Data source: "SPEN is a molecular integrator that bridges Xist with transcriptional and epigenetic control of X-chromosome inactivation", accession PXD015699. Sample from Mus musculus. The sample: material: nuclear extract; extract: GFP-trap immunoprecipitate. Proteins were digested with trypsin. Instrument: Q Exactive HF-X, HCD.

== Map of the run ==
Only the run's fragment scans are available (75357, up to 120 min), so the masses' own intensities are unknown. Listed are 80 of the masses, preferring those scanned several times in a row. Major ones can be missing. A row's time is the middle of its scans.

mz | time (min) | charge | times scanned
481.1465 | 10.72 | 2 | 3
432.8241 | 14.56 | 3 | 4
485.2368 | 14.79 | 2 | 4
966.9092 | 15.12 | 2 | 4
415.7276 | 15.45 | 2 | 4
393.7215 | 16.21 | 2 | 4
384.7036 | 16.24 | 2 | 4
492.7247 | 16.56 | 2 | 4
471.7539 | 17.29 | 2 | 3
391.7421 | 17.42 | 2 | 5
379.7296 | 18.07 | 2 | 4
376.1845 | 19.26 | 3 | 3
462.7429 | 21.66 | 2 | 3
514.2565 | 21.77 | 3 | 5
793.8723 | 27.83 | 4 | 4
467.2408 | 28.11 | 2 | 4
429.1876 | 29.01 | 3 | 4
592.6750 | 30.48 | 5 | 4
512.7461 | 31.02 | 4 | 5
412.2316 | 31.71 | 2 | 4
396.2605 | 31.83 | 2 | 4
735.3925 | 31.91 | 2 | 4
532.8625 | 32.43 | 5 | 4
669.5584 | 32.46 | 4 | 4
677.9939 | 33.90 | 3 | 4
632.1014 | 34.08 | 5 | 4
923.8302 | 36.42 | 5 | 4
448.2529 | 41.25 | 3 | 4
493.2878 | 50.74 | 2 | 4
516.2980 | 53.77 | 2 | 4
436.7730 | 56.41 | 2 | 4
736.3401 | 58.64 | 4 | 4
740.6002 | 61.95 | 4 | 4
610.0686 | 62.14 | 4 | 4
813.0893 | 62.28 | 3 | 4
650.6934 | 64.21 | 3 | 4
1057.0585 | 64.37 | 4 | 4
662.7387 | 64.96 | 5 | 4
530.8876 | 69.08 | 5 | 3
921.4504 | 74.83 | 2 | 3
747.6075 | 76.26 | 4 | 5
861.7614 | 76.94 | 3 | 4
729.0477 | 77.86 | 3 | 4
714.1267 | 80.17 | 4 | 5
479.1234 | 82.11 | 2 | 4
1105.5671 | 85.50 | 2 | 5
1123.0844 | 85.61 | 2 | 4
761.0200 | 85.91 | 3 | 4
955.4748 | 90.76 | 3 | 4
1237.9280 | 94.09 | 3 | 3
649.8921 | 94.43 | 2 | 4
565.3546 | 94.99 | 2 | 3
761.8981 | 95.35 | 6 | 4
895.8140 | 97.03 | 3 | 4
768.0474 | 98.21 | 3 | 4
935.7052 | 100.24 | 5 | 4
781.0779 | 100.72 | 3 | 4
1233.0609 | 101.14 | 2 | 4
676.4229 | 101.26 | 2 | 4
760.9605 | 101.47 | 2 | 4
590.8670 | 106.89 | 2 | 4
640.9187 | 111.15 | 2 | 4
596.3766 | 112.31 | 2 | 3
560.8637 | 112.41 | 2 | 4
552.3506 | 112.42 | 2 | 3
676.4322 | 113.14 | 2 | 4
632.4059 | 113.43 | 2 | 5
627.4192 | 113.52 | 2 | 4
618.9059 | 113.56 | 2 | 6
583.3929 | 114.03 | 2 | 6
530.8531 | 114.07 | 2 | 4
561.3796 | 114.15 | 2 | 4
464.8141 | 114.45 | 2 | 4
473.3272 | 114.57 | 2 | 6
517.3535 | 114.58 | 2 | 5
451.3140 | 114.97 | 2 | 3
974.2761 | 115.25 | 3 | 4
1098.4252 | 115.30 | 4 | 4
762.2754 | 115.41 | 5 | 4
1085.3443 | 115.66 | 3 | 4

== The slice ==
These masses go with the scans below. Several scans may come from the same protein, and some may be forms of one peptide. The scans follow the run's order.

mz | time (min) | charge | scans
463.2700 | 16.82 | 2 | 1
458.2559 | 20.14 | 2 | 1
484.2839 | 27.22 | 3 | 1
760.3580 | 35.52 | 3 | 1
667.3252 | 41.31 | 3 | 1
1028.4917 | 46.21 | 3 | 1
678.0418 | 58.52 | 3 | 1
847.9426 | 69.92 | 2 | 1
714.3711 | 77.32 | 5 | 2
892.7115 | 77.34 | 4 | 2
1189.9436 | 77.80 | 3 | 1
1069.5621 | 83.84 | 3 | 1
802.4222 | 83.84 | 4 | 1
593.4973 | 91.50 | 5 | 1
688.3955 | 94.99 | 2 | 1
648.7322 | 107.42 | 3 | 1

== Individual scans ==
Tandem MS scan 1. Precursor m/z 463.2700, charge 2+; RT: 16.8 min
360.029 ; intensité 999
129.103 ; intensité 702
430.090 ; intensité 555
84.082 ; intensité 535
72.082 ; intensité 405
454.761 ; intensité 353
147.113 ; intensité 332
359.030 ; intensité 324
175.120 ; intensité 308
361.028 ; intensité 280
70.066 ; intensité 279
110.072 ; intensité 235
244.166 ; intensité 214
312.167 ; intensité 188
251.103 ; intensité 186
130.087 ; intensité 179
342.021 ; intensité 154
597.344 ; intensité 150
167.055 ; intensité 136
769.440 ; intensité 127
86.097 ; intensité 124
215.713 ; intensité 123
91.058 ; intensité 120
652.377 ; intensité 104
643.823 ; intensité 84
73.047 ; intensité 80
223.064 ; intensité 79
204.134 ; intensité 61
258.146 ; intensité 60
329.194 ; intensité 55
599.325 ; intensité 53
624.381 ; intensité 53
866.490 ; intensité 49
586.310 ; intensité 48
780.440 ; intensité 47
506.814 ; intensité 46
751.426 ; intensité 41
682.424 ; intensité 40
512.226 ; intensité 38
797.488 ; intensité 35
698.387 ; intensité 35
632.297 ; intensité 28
Peak assignments: 175.120 [y1] | 329.194 [y3] | 599.325 [y6] | 698.387 [y7] | 769.440 [y8] | 597.344 [b6] | 751.426 [b8] | 312.167 [y3-NH3] | 454.761 [precursor-NH3++] | 70.066 [immonium P] | 72.082 [immonium V]
Rank 1: RAVAAQPGR
Estimated probability: 99%
Protein: Histone acetyltransferase KAT5 (Kat5, Q8CHK4)

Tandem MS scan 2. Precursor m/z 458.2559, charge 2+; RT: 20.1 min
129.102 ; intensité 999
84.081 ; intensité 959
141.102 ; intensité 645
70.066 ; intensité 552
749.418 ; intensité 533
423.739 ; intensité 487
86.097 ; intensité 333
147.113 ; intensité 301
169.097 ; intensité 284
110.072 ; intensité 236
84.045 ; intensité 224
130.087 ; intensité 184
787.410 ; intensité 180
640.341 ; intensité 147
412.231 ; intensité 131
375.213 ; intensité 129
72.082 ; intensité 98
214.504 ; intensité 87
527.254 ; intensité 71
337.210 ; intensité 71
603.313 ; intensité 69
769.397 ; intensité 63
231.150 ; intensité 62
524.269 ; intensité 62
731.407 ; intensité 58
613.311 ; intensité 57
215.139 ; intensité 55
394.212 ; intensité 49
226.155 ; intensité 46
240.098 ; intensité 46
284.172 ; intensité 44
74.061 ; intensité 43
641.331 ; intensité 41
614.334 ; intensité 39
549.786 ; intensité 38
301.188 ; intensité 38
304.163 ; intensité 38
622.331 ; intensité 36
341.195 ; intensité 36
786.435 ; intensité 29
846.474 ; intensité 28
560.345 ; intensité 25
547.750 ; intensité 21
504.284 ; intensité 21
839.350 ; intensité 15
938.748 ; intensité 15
Peak assignments: 147.113 [y1] | 284.172 [y2] | 341.195 [y3] | 412.231 [y4] | 527.254 [y5] | 640.341 [y6] | 787.410 [y7] | 394.212 [y7++] | 504.284 [b4] | 769.397 [b7] | 129.102 [y1-H2O] | 130.087 [y1-NH3] | 622.331 [y6-H2O] | 614.334 [b6-H2O] | 84.081 [immonium K-NH3] | 86.097 [immonium L/I] | 110.072 [immonium H]
Rank 1: KFLDAGHK
Estimated probability: 99%
Protein: Protein disulfide-isomerase A3 (Pdia3, P27773)

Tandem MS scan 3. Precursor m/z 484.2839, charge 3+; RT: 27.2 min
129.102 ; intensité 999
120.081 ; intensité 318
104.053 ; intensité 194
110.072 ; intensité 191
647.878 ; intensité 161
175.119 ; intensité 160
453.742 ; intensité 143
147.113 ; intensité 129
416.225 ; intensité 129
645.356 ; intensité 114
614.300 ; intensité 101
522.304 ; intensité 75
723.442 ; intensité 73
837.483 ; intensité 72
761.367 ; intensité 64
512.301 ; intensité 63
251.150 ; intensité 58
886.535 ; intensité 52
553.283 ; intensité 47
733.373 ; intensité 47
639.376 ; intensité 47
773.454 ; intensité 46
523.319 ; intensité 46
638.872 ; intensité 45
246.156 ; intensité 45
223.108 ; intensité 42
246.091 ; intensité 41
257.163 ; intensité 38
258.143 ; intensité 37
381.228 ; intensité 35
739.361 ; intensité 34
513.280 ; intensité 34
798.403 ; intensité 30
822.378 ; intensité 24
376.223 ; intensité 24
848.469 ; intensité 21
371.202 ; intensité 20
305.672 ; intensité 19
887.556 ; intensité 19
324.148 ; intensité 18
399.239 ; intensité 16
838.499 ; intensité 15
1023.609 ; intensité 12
Peak assignments: 147.113 [y1] | 376.223 [y3] | 645.356 [y6] | 773.454 [y7] | 886.535 [y8] | 512.301 [y9++] | 647.878 [y12++] | 257.163 [y2-H2O] | 258.143 [y2-NH3] | 638.872 [y12-H2O++] | 129.102 [a2] | 251.150 [internal LH] | 110.072 [immonium H] | 639.376 [y12-H2O++ iso1]
Rank 1: GVGTLHLKPTATQK
Estimated probability: 99%
Protein: Nuclear pore complex protein Nup50 (Nup50, Q9JIH2)

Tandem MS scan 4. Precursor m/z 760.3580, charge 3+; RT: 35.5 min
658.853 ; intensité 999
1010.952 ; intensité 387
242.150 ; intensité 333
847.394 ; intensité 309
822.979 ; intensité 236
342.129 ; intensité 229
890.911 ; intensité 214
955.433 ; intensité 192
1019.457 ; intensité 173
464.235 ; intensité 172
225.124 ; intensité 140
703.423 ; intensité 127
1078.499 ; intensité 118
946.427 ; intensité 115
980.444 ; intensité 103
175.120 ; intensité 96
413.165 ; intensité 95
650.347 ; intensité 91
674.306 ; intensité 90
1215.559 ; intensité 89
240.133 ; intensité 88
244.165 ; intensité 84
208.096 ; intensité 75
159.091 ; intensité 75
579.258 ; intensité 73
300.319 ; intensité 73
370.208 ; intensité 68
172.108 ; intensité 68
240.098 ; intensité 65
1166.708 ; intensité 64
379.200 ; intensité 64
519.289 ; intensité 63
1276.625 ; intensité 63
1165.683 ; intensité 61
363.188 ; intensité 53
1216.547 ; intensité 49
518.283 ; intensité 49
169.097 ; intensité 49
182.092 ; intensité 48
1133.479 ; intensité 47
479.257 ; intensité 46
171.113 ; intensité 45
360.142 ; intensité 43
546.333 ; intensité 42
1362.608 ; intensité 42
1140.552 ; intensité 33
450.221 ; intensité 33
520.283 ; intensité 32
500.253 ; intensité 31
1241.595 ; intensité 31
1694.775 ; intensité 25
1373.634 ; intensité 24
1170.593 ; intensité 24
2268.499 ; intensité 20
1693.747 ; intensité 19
Peak assignments: 363.188 [y3] | 464.235 [y4] | 579.258 [y5] | 1078.499 [y10] | 1215.559 [y11] | 847.394 [y15++] | 890.911 [y16++] | 955.433 [y17++] | 1019.457 [y18++] | 242.150 [b2] | 370.208 [b3] | 946.427 [y17-H2O++] | 1010.952 [y18-NH3++] | 225.124 [b2-NH3]
Rank 1: LQQESPFSFHGNKAEDTSEK
Estimated probability: 99%
Protein: Nuclear pore complex protein Nup50 (Nup50, Q9JIH2)

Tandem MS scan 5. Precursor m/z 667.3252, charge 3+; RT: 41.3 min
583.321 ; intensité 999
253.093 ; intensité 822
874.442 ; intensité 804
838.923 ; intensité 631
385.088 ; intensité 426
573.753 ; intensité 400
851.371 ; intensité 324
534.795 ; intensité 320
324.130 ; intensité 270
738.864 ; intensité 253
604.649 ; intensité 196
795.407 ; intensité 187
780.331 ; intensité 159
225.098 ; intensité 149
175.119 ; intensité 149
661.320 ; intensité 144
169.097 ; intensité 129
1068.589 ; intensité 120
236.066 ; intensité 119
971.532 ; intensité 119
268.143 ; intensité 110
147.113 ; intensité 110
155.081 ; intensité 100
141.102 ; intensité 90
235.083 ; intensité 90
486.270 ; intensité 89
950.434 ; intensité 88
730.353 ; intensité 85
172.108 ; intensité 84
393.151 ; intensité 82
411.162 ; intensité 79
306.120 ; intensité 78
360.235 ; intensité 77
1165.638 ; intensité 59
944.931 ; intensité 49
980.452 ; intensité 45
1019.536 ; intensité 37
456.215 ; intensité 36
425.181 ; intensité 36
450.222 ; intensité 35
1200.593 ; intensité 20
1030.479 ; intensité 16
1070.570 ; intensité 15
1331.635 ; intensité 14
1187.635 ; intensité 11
Peak assignments: 175.119 [y1] | 738.864 [y13++] | 795.407 [y14++] | 838.923 [y15++] | 874.442 [y16++] | 253.093 [b2] | 324.130 [b3] | 411.162 [b4] | 1200.593 [y11-NH3] | 1331.635 [y12-NH3] | 730.353 [y13-NH3++] | 235.083 [b2-H2O] | 306.120 [b3-H2O] | 393.151 [b4-H2O] | 225.098 [a2] | 661.320 [precursor-H2O+++]
Rank 1: DHASIQMNVAEVDRTTGR
Estimated probability: 90%
Protein: Small ribosomal subunit protein eS21 (Rps21, Q9CQR2)

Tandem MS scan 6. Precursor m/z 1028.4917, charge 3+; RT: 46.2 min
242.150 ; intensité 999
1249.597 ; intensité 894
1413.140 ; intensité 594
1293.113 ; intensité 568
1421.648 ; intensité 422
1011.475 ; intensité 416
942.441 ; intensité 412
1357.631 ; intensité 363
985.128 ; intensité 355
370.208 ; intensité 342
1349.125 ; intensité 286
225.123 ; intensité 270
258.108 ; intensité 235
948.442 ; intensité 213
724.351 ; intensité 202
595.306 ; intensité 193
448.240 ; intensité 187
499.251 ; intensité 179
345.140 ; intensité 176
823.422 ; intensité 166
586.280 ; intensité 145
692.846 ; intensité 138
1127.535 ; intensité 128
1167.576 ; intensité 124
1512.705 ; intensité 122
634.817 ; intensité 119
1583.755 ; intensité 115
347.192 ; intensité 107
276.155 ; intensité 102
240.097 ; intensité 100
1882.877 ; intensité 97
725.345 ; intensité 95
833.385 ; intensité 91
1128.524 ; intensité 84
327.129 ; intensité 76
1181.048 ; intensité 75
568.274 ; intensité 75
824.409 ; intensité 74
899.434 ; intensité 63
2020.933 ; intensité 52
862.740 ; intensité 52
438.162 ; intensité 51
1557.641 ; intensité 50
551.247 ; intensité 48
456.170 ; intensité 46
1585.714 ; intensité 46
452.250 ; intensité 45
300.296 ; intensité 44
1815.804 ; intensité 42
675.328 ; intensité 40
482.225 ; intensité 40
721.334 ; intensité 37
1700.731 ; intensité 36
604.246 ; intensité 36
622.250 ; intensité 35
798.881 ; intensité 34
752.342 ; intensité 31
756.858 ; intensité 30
Against scan 4, this peptide measures about 804.40 Da heavier. Shared peaks include that scan's b2 and b3. Moved by the same mass, divided by the ion's charge: that scan's y3 to 1167.576 (y10 here), y10 to 1882.877 (y17 here), y15++ to 1249.597 (y22++ here), y16++ to 1293.113 (y23++ here), y17++ to 1357.631 (y24++ here).
Peak assignments: 276.155 [y2] | 347.192 [y3] | 448.240 [y4] | 595.306 [y5] | 724.351 [y6] | 823.422 [y7] | 1167.576 [y10] | 634.817 [y11++] | 1512.705 [y13] | 756.858 [y13++] | 1583.755 [y14] | 1882.877 [y17] | 1127.535 [y20++] | 1249.597 [y22++] | 1293.113 [y23++] | 1357.631 [y24++] | 1421.648 [y25++] | 242.150 [b2] | 370.208 [b3] | 499.251 [b4] | 586.280 [b5] | 1815.804 [b16] | 1349.125 [y24-NH3++] | 1413.140 [y25-NH3++] | 225.123 [b2-NH3] | 482.225 [b4-NH3] | 568.274 [b5-H2O] | 899.434 [b8-H2O] | 240.097 [internal QE-H2O] | 258.108 [internal QE] | 327.129 [internal QES-H2O] | 345.140 [internal QES]
Rank 1: LQQESPFSFHGNKAEDTSEKVEFTAEK
Estimated probability: 99%
Protein: Nuclear pore complex protein Nup50 (Nup50, Q9JIH2)

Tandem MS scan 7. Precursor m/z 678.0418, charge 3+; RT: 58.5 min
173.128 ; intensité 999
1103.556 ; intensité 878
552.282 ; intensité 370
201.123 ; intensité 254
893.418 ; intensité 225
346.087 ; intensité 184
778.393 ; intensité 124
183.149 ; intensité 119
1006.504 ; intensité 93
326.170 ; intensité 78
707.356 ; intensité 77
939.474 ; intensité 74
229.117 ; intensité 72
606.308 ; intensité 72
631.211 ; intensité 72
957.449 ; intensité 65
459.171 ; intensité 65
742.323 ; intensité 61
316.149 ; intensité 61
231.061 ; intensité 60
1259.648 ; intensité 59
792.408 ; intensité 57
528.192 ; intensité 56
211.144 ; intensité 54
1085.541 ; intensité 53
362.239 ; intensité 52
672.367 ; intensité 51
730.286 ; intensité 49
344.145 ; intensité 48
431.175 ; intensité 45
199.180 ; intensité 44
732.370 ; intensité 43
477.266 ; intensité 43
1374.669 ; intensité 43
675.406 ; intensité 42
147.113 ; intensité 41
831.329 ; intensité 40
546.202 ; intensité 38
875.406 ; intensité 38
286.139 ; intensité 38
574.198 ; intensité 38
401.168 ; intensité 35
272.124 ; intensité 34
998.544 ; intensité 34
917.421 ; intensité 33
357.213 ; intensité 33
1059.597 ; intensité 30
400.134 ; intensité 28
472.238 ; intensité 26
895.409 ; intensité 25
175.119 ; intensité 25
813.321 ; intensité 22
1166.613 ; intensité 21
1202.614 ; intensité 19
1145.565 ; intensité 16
Peak assignments: no ion series assigned
Rank 1: not identified
Several fragments fit a peptide of similar m/z: SLDDDLDGVPLDATEDSKK (3+), giving 147.113 [y1] | 201.123 [b2] | 316.149 [b3] | 362.239 [y3] | 431.175 [b4] | 477.266 [y4] | 546.202 [b5] | 606.308 [y5] | 707.356 [y6] | 778.393 [y7] | 893.418 [y8] | 1006.504 [y9] | 1103.556 [y10] | 1259.648 [y12] | 1374.669 [y13]

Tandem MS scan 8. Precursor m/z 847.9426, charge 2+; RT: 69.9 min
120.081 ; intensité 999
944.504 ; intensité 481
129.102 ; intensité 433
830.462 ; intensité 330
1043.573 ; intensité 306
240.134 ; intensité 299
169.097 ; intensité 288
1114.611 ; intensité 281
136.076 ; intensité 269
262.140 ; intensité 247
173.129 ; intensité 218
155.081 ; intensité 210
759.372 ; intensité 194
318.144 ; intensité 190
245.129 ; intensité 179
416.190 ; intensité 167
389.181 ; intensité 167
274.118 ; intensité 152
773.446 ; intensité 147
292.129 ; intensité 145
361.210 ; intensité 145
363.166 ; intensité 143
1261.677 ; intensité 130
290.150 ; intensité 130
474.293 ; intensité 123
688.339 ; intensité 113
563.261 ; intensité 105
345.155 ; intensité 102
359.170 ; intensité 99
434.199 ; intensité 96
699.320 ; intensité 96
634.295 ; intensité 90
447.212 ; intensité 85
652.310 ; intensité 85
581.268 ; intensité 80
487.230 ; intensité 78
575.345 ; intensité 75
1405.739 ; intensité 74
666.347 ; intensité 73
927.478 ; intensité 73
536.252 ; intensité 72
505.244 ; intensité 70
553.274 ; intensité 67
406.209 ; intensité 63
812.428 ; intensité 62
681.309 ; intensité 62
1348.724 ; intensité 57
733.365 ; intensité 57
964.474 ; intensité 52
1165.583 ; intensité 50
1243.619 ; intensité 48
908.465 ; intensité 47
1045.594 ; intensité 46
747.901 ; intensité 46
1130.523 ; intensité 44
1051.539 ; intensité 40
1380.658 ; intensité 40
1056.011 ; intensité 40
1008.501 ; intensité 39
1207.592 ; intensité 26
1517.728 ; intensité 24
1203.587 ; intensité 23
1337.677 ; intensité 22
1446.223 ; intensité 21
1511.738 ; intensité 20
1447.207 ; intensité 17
Peak assignments: 262.140 [y2] | 361.210 [y3] | 474.293 [y4] | 575.345 [y5] | 773.446 [y7] | 830.462 [y8] | 944.504 [y9] | 1043.573 [y10] | 1114.611 [y11] | 1261.677 [y12] | 1348.724 [y13] | 1405.739 [y14] | 812.428 [y16++] | 290.150 [b3] | 434.199 [b5] | 581.268 [b6] | 652.310 [b7] | 129.102 [y1-H2O] | 927.478 [y9-NH3] | 666.347 [y13-NH3++] | 416.190 [b5-H2O] | 563.261 [b6-H2O] | 634.295 [b7-H2O] | 733.365 [b8-H2O] | 1203.587 [b13-H2O] | 406.209 [a5] | 553.274 [a6] | 155.081 [internal GP] | 274.118 [internal FGS-H2O] | 292.129 [internal FGS] | 363.166 [internal AFGS] | 120.081 [immonium F]
Rank 1: AAFGSFAVNGPTTLVDK
Estimated probability: 99%
Protein: Nuclear pore complex protein Nup50 (Nup50, Q9JIH2)

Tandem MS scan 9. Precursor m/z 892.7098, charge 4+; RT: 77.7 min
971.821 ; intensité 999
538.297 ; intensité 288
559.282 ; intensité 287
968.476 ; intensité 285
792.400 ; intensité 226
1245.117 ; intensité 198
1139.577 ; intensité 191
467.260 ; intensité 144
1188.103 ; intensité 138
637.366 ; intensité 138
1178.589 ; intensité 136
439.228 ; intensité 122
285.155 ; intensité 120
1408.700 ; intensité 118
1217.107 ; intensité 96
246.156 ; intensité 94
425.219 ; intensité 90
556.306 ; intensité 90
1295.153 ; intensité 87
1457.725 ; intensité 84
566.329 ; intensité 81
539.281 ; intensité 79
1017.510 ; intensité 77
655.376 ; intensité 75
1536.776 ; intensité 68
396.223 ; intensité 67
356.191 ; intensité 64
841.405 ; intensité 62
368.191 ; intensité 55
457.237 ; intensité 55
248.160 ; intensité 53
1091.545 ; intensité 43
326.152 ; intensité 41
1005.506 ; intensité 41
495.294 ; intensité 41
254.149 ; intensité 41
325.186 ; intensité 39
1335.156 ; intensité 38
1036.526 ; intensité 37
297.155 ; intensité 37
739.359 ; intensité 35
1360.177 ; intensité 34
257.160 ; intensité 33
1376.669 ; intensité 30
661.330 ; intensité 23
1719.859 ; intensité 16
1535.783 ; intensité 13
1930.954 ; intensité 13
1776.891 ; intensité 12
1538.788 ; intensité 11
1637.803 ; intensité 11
Peak assignments: 246.156 [y2] | 559.282 [y5] | 739.359 [y14++] | 841.405 [y16++] | 1017.510 [y20++] | 1139.577 [y22++] | 1188.103 [y23++] | 792.400 [y23+++] | 1245.117 [y25++] | 1360.177 [y27++] | 1408.700 [y28++] | 971.821 [y29+++] | 285.155 [b4] | 356.191 [b5] | 457.237 [b6] | 556.306 [b7] | 655.376 [b8] | 439.228 [b6-H2O] | 538.297 [b7-H2O] | 637.366 [b8-H2O] | 257.160 [a4] | 254.149 [internal VGP] | 326.152 [internal PPM] | 425.219 [internal VPPM]
Rank 1: AAAAATVVPPMVGGPPFVGPVGFGPADRGHLDSPEAR
Estimated probability: 90%
Protein: RNA-binding protein 42 (Rbm42, Q91V81)

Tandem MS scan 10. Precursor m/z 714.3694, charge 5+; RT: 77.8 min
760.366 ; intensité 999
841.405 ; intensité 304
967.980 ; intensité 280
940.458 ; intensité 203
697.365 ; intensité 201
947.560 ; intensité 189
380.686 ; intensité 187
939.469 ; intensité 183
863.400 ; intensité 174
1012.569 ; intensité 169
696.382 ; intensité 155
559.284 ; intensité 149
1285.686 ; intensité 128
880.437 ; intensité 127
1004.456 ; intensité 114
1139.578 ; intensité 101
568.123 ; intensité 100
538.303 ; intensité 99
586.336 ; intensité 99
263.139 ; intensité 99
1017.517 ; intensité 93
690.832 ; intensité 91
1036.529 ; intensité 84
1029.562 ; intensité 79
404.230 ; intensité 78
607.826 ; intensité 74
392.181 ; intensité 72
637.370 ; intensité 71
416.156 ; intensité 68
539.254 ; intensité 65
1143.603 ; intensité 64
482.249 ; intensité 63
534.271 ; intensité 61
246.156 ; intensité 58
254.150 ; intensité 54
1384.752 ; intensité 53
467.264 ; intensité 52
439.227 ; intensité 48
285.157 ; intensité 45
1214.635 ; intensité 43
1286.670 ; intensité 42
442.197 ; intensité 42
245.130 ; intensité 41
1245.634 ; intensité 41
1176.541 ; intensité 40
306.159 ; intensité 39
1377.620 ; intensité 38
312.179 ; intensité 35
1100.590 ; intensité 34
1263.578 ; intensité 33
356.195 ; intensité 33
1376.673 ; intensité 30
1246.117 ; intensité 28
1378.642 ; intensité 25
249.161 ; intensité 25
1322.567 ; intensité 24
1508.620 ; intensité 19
Same neutral mass as scan 9, at another charge and at about the same time. Shared peaks include that scan's b4, b5, y2, y5, y16++, y20++ and y22++.
Peak assignments: 246.156 [y2] | 559.284 [y5] | 841.405 [y16++] | 939.469 [y18++] | 967.980 [y19++] | 1017.517 [y20++] | 1139.578 [y22++] | 285.157 [b4] | 356.195 [b5] | 439.227 [b6-H2O] | 538.303 [b7-H2O] | 637.370 [b8-H2O] | 1285.686 [b28-NH3++] | 254.150 [internal VGP]
Rank 1: AAAAATVVPPMVGGPPFVGPVGFGPADRGHLDSPEAR
Estimated probability: 90%
Protein: RNA-binding protein 42 (Rbm42, Q91V81)

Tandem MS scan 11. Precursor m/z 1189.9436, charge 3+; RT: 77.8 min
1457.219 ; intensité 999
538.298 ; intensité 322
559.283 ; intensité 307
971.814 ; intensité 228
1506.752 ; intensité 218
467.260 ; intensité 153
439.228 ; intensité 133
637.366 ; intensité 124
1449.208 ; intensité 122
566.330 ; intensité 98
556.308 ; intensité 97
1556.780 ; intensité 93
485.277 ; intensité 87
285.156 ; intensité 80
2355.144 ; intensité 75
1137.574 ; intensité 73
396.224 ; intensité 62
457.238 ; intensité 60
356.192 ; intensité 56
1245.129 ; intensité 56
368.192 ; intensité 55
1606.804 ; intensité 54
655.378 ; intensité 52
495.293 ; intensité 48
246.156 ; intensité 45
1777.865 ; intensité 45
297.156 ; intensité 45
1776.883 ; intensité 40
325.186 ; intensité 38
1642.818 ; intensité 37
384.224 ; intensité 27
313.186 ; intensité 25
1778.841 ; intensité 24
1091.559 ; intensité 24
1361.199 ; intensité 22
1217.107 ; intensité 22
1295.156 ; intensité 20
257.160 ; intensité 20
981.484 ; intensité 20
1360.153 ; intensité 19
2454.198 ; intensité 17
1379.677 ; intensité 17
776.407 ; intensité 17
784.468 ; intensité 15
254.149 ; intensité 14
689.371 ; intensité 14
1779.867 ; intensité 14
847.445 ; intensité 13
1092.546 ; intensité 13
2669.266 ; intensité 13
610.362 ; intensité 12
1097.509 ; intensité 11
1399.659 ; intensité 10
Same neutral mass as scan 9, at another charge and at about the same time. The peaks in common include scan 9's b5, b6, b7, b8, y2, y5, y25++ and y27++.
Peak assignments: 246.156 [y2] | 559.283 [y5] | 981.484 [y9] | 1137.574 [y10] | 1245.129 [y25++] | 1360.153 [y27++] | 1457.219 [y29++] | 1506.752 [y30++] | 1606.804 [y32++] | 285.156 [b4] | 356.192 [b5] | 457.238 [b6] | 556.308 [b7] | 655.378 [b8] | 439.228 [b6-H2O] | 538.298 [b7-H2O] | 637.366 [b8-H2O] | 257.160 [a4] | 254.149 [internal VGP]
Rank 1: AAAAATVVPPMVGGPPFVGPVGFGPADRGHLDSPEAR
Estimated probability: 90%
Protein: RNA-binding protein 42 (Rbm42, Q91V81)

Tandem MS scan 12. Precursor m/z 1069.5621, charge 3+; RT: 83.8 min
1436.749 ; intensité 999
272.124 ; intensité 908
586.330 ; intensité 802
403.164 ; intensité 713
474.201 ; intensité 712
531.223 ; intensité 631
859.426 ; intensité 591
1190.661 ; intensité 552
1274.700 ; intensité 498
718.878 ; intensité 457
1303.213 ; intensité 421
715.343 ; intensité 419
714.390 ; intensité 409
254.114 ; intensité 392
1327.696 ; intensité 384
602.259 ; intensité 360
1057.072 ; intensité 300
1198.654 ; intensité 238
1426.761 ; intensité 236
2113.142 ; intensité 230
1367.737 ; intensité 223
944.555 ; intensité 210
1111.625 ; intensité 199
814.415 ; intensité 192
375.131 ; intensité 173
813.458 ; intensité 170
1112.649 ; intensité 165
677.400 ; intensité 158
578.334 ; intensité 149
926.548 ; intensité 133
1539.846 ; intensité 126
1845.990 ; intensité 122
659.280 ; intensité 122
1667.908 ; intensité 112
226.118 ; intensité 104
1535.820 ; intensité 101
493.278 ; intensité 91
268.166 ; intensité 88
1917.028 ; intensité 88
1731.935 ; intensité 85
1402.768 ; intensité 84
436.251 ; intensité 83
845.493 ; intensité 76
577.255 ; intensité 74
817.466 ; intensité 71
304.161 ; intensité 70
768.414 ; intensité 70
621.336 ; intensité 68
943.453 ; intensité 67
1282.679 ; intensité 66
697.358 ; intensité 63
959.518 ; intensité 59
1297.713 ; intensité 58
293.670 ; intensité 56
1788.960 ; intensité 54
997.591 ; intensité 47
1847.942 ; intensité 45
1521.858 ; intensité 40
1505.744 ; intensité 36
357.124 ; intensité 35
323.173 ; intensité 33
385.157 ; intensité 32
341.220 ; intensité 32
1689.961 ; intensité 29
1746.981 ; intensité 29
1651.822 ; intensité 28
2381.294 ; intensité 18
Peak assignments: 304.161 [y2] | 577.255 [y5] | 859.426 [y8] | 1282.679 [y13] | 1436.749 [y15] | 718.878 [y15++] | 1535.820 [y16] | 768.414 [y16++] | 1731.935 [y18] | 1788.960 [y19] | 1845.990 [y20] | 1917.028 [y21] | 2113.142 [y23] | 1057.072 [y23++] | 1190.661 [y26++] | 1274.700 [y28++] | 1303.213 [y29++] | 1402.768 [y32++] | 272.124 [b3] | 403.164 [b4] | 474.201 [b5] | 531.223 [b6] | 602.259 [b7] | 659.280 [b8] | 254.114 [b3-H2O] | 385.157 [b4-H2O] | 226.118 [internal AGP] | 268.166 [internal PGL] | 323.173 [internal GPAP]
Rank 1: (ac)-ASAMAGAGPAPGLPVAGGPVVPGPGVGIPGKSGEER
Estimated probability: 99%
Protein: RNA-binding protein 42 (Rbm42, Q91V81)

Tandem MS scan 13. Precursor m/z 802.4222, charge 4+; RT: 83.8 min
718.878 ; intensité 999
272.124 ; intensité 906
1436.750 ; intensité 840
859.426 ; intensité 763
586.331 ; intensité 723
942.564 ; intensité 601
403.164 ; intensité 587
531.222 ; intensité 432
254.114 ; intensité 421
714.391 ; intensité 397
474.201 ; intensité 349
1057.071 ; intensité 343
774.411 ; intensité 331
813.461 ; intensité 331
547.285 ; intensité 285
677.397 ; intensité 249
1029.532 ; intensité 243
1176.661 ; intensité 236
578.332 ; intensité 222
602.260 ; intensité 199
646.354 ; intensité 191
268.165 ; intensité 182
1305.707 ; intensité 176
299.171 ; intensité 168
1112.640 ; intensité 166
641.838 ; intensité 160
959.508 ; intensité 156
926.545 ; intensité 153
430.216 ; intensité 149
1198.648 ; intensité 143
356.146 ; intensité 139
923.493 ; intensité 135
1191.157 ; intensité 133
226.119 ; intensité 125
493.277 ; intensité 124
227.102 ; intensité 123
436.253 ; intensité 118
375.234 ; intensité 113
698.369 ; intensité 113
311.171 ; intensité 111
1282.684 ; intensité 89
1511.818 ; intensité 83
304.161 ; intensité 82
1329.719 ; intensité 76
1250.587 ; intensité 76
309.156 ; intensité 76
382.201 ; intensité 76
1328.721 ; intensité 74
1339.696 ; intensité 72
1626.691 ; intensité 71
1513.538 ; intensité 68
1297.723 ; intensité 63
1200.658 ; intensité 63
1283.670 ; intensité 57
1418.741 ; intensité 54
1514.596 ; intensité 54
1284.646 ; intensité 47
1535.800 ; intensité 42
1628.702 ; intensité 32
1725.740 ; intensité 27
Same neutral mass as scan 12, at another charge and at about the same time. The peaks in common include scan 12's b6, b7, y2, y8, y13, y15, y15++ and y23++.
Peak assignments: 304.161 [y2] | 859.426 [y8] | 430.216 [y8++] | 1029.532 [y10] | 1282.684 [y13] | 641.838 [y13++] | 1339.696 [y14] | 1436.750 [y15] | 718.878 [y15++] | 923.493 [y20++] | 1057.071 [y23++] | 272.124 [b3] | 403.164 [b4] | 474.201 [b5] | 531.222 [b6] | 602.260 [b7] | 1418.741 [y15-H2O] | 1329.719 [y30-H2O++] | 254.114 [b3-H2O] | 226.119 [internal AGP] | 268.165 [internal PGL] | 309.156 [internal PGPG] | 311.171 [internal GGPV] | 436.253 [internal PAPGL]
Rank 1: (ac)-ASAMAGAGPAPGLPVAGGPVVPGPGVGIPGKSGEER
Estimated probability: 90%
Protein: RNA-binding protein 42 (Rbm42, Q91V81)

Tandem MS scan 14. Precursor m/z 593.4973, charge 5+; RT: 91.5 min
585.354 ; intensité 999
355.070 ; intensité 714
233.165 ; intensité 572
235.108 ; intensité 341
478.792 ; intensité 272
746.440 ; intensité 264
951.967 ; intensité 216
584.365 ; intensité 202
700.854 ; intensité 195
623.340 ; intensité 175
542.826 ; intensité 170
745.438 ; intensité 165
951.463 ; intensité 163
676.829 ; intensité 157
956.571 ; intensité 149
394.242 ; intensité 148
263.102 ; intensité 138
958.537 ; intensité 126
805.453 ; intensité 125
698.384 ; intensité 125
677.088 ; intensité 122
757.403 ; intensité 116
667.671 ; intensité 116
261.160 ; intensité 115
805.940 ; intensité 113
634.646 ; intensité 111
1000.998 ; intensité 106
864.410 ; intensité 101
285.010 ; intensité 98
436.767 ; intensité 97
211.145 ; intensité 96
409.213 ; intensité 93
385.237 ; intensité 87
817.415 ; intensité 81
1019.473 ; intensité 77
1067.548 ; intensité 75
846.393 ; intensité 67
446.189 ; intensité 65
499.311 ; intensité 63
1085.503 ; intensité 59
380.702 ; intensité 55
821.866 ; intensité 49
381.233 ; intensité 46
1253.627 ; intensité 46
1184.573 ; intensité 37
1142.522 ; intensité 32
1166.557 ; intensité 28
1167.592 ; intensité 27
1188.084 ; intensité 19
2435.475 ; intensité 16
Peak assignments: 623.340 [y5] | 380.702 [y6++] | 817.415 [y7] | 409.213 [y7++] | 1019.473 [y9] | 1166.557 [y10] | 951.463 [y16++] | 634.646 [y16+++] | 1000.998 [y17++] | 667.671 [y17+++] | 261.160 [b2] | 864.410 [b8] | 846.393 [b8-H2O] | 233.165 [a2] | 446.189 [internal SDKD] | 951.967 [y16++ iso1]
Rank 1: FISDKDASVVGFFRDLFSDGHSEFLK
Estimated probability: 90%
Protein: Protein disulfide-isomerase A3 (Pdia3, P27773)

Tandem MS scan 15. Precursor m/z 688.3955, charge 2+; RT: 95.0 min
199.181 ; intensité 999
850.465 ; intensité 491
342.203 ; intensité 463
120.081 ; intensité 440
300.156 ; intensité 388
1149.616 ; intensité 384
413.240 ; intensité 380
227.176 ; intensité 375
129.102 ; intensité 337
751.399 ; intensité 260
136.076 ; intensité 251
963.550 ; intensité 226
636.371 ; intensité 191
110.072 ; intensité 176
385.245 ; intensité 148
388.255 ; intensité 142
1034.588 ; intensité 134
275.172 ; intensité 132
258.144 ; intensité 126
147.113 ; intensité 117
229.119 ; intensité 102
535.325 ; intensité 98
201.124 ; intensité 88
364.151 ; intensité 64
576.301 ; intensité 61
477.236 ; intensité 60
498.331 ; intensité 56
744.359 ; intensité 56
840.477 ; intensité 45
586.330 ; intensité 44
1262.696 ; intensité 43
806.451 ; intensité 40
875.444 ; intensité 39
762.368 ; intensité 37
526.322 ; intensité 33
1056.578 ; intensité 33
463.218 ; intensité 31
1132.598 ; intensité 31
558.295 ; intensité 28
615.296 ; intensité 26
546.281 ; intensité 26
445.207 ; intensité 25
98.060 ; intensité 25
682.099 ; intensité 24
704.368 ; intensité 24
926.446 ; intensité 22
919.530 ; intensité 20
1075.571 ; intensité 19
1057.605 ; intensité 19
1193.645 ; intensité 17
Peak assignments: 147.113 [y1] | 275.172 [y2] | 388.255 [y3] | 535.325 [y4] | 636.371 [y5] | 751.399 [y6] | 850.465 [y7] | 963.550 [y8] | 1034.588 [y9] | 1149.616 [y10] | 1262.696 [y11] | 227.176 [b2] | 342.203 [b3] | 413.240 [b4] | 526.322 [b5] | 129.102 [y1-H2O] | 258.144 [y2-NH3] | 1132.598 [y10-NH3] | 199.181 [a2] | 385.245 [a4] | 498.331 [a5] | 201.124 [internal LD-CO] | 229.119 [internal LD] | 300.156 [internal LDA] | 364.151 [internal DTF] | 463.218 [internal VDTF] | 477.236 [internal DTFL] | 120.081 [immonium F]
Rank 1: LLDAIVDTFLQK
Estimated probability: 99%
Protein: Polyamine-modulated factor 1 (Pmf1, Q9CPV5)

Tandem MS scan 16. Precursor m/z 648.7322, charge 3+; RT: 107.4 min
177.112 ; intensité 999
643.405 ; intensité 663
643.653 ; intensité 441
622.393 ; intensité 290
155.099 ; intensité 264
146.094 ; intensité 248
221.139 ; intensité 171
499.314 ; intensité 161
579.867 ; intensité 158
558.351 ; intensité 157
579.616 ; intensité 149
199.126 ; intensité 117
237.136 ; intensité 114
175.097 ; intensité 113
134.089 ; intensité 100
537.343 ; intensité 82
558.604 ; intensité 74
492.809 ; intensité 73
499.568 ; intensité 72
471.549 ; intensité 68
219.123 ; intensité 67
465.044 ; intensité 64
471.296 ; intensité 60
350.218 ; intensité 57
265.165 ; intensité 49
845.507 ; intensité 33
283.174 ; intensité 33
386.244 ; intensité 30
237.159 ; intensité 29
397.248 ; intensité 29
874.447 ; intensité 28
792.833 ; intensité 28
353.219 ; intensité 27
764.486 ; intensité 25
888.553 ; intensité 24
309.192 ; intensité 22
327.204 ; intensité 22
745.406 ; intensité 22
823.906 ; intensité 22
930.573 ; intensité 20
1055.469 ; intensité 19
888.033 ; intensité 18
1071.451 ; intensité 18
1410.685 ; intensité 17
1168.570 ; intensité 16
Peak assignments: no ion series assigned
Rank 1: unassigned

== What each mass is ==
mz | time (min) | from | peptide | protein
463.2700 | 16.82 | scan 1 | RAVAAQPGR | Kat5
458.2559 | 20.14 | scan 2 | KFLDAGHK | Pdia3
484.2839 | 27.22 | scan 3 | GVGTLHLKPTATQK | Nup50
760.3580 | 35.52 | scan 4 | LQQESPFSFHGNKAEDTSEK | Nup50
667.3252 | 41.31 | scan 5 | DHASIQMNVAEVDRTTGR | Rps21
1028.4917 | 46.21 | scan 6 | LQQESPFSFHGNKAEDTSEKVEFTAEK | Nup50
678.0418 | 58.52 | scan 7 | no label | -
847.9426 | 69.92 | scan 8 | AAFGSFAVNGPTTLVDK | Nup50
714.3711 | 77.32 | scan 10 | AAAAATVVPPMVGGPPFVGPVGFGPADRGHLDSPEAR | Rbm42
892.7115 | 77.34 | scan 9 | AAAAATVVPPMVGGPPFVGPVGFGPADRGHLDSPEAR | Rbm42
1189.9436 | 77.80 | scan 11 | AAAAATVVPPMVGGPPFVGPVGFGPADRGHLDSPEAR | Rbm42
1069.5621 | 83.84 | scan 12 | (ac)-ASAMAGAGPAPGLPVAGGPVVPGPGVGIPGKSGEER | Rbm42
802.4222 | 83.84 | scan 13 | (ac)-ASAMAGAGPAPGLPVAGGPVVPGPGVGIPGKSGEER | Rbm42
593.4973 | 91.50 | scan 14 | FISDKDASVVGFFRDLFSDGHSEFLK | Pdia3
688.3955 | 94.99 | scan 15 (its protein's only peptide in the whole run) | LLDAIVDTFLQK | Pmf1 (rests on one peptide)
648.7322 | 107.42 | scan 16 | no label | -

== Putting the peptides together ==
- Scans 2 and 14: 2 peptides of Protein disulfide-isomerase A3 (Pdia3, P27773). These scans cover residues 148-173 and 289-296 of its 505 residues.
- Scans 3, 4, 6 and 8: 4 peptides of Nuclear pore complex protein Nup50 (Nup50, Q9JIH2). These scans cover residues 110-126, 230-256 and 375-388 of its 466 residues.
- Scans 9, 10, 11, 12 and 13: 2 peptides of RNA-binding protein 42 (Rbm42, Q91V81). These scans cover residues 2-37 and 101-137 of its 478 residues.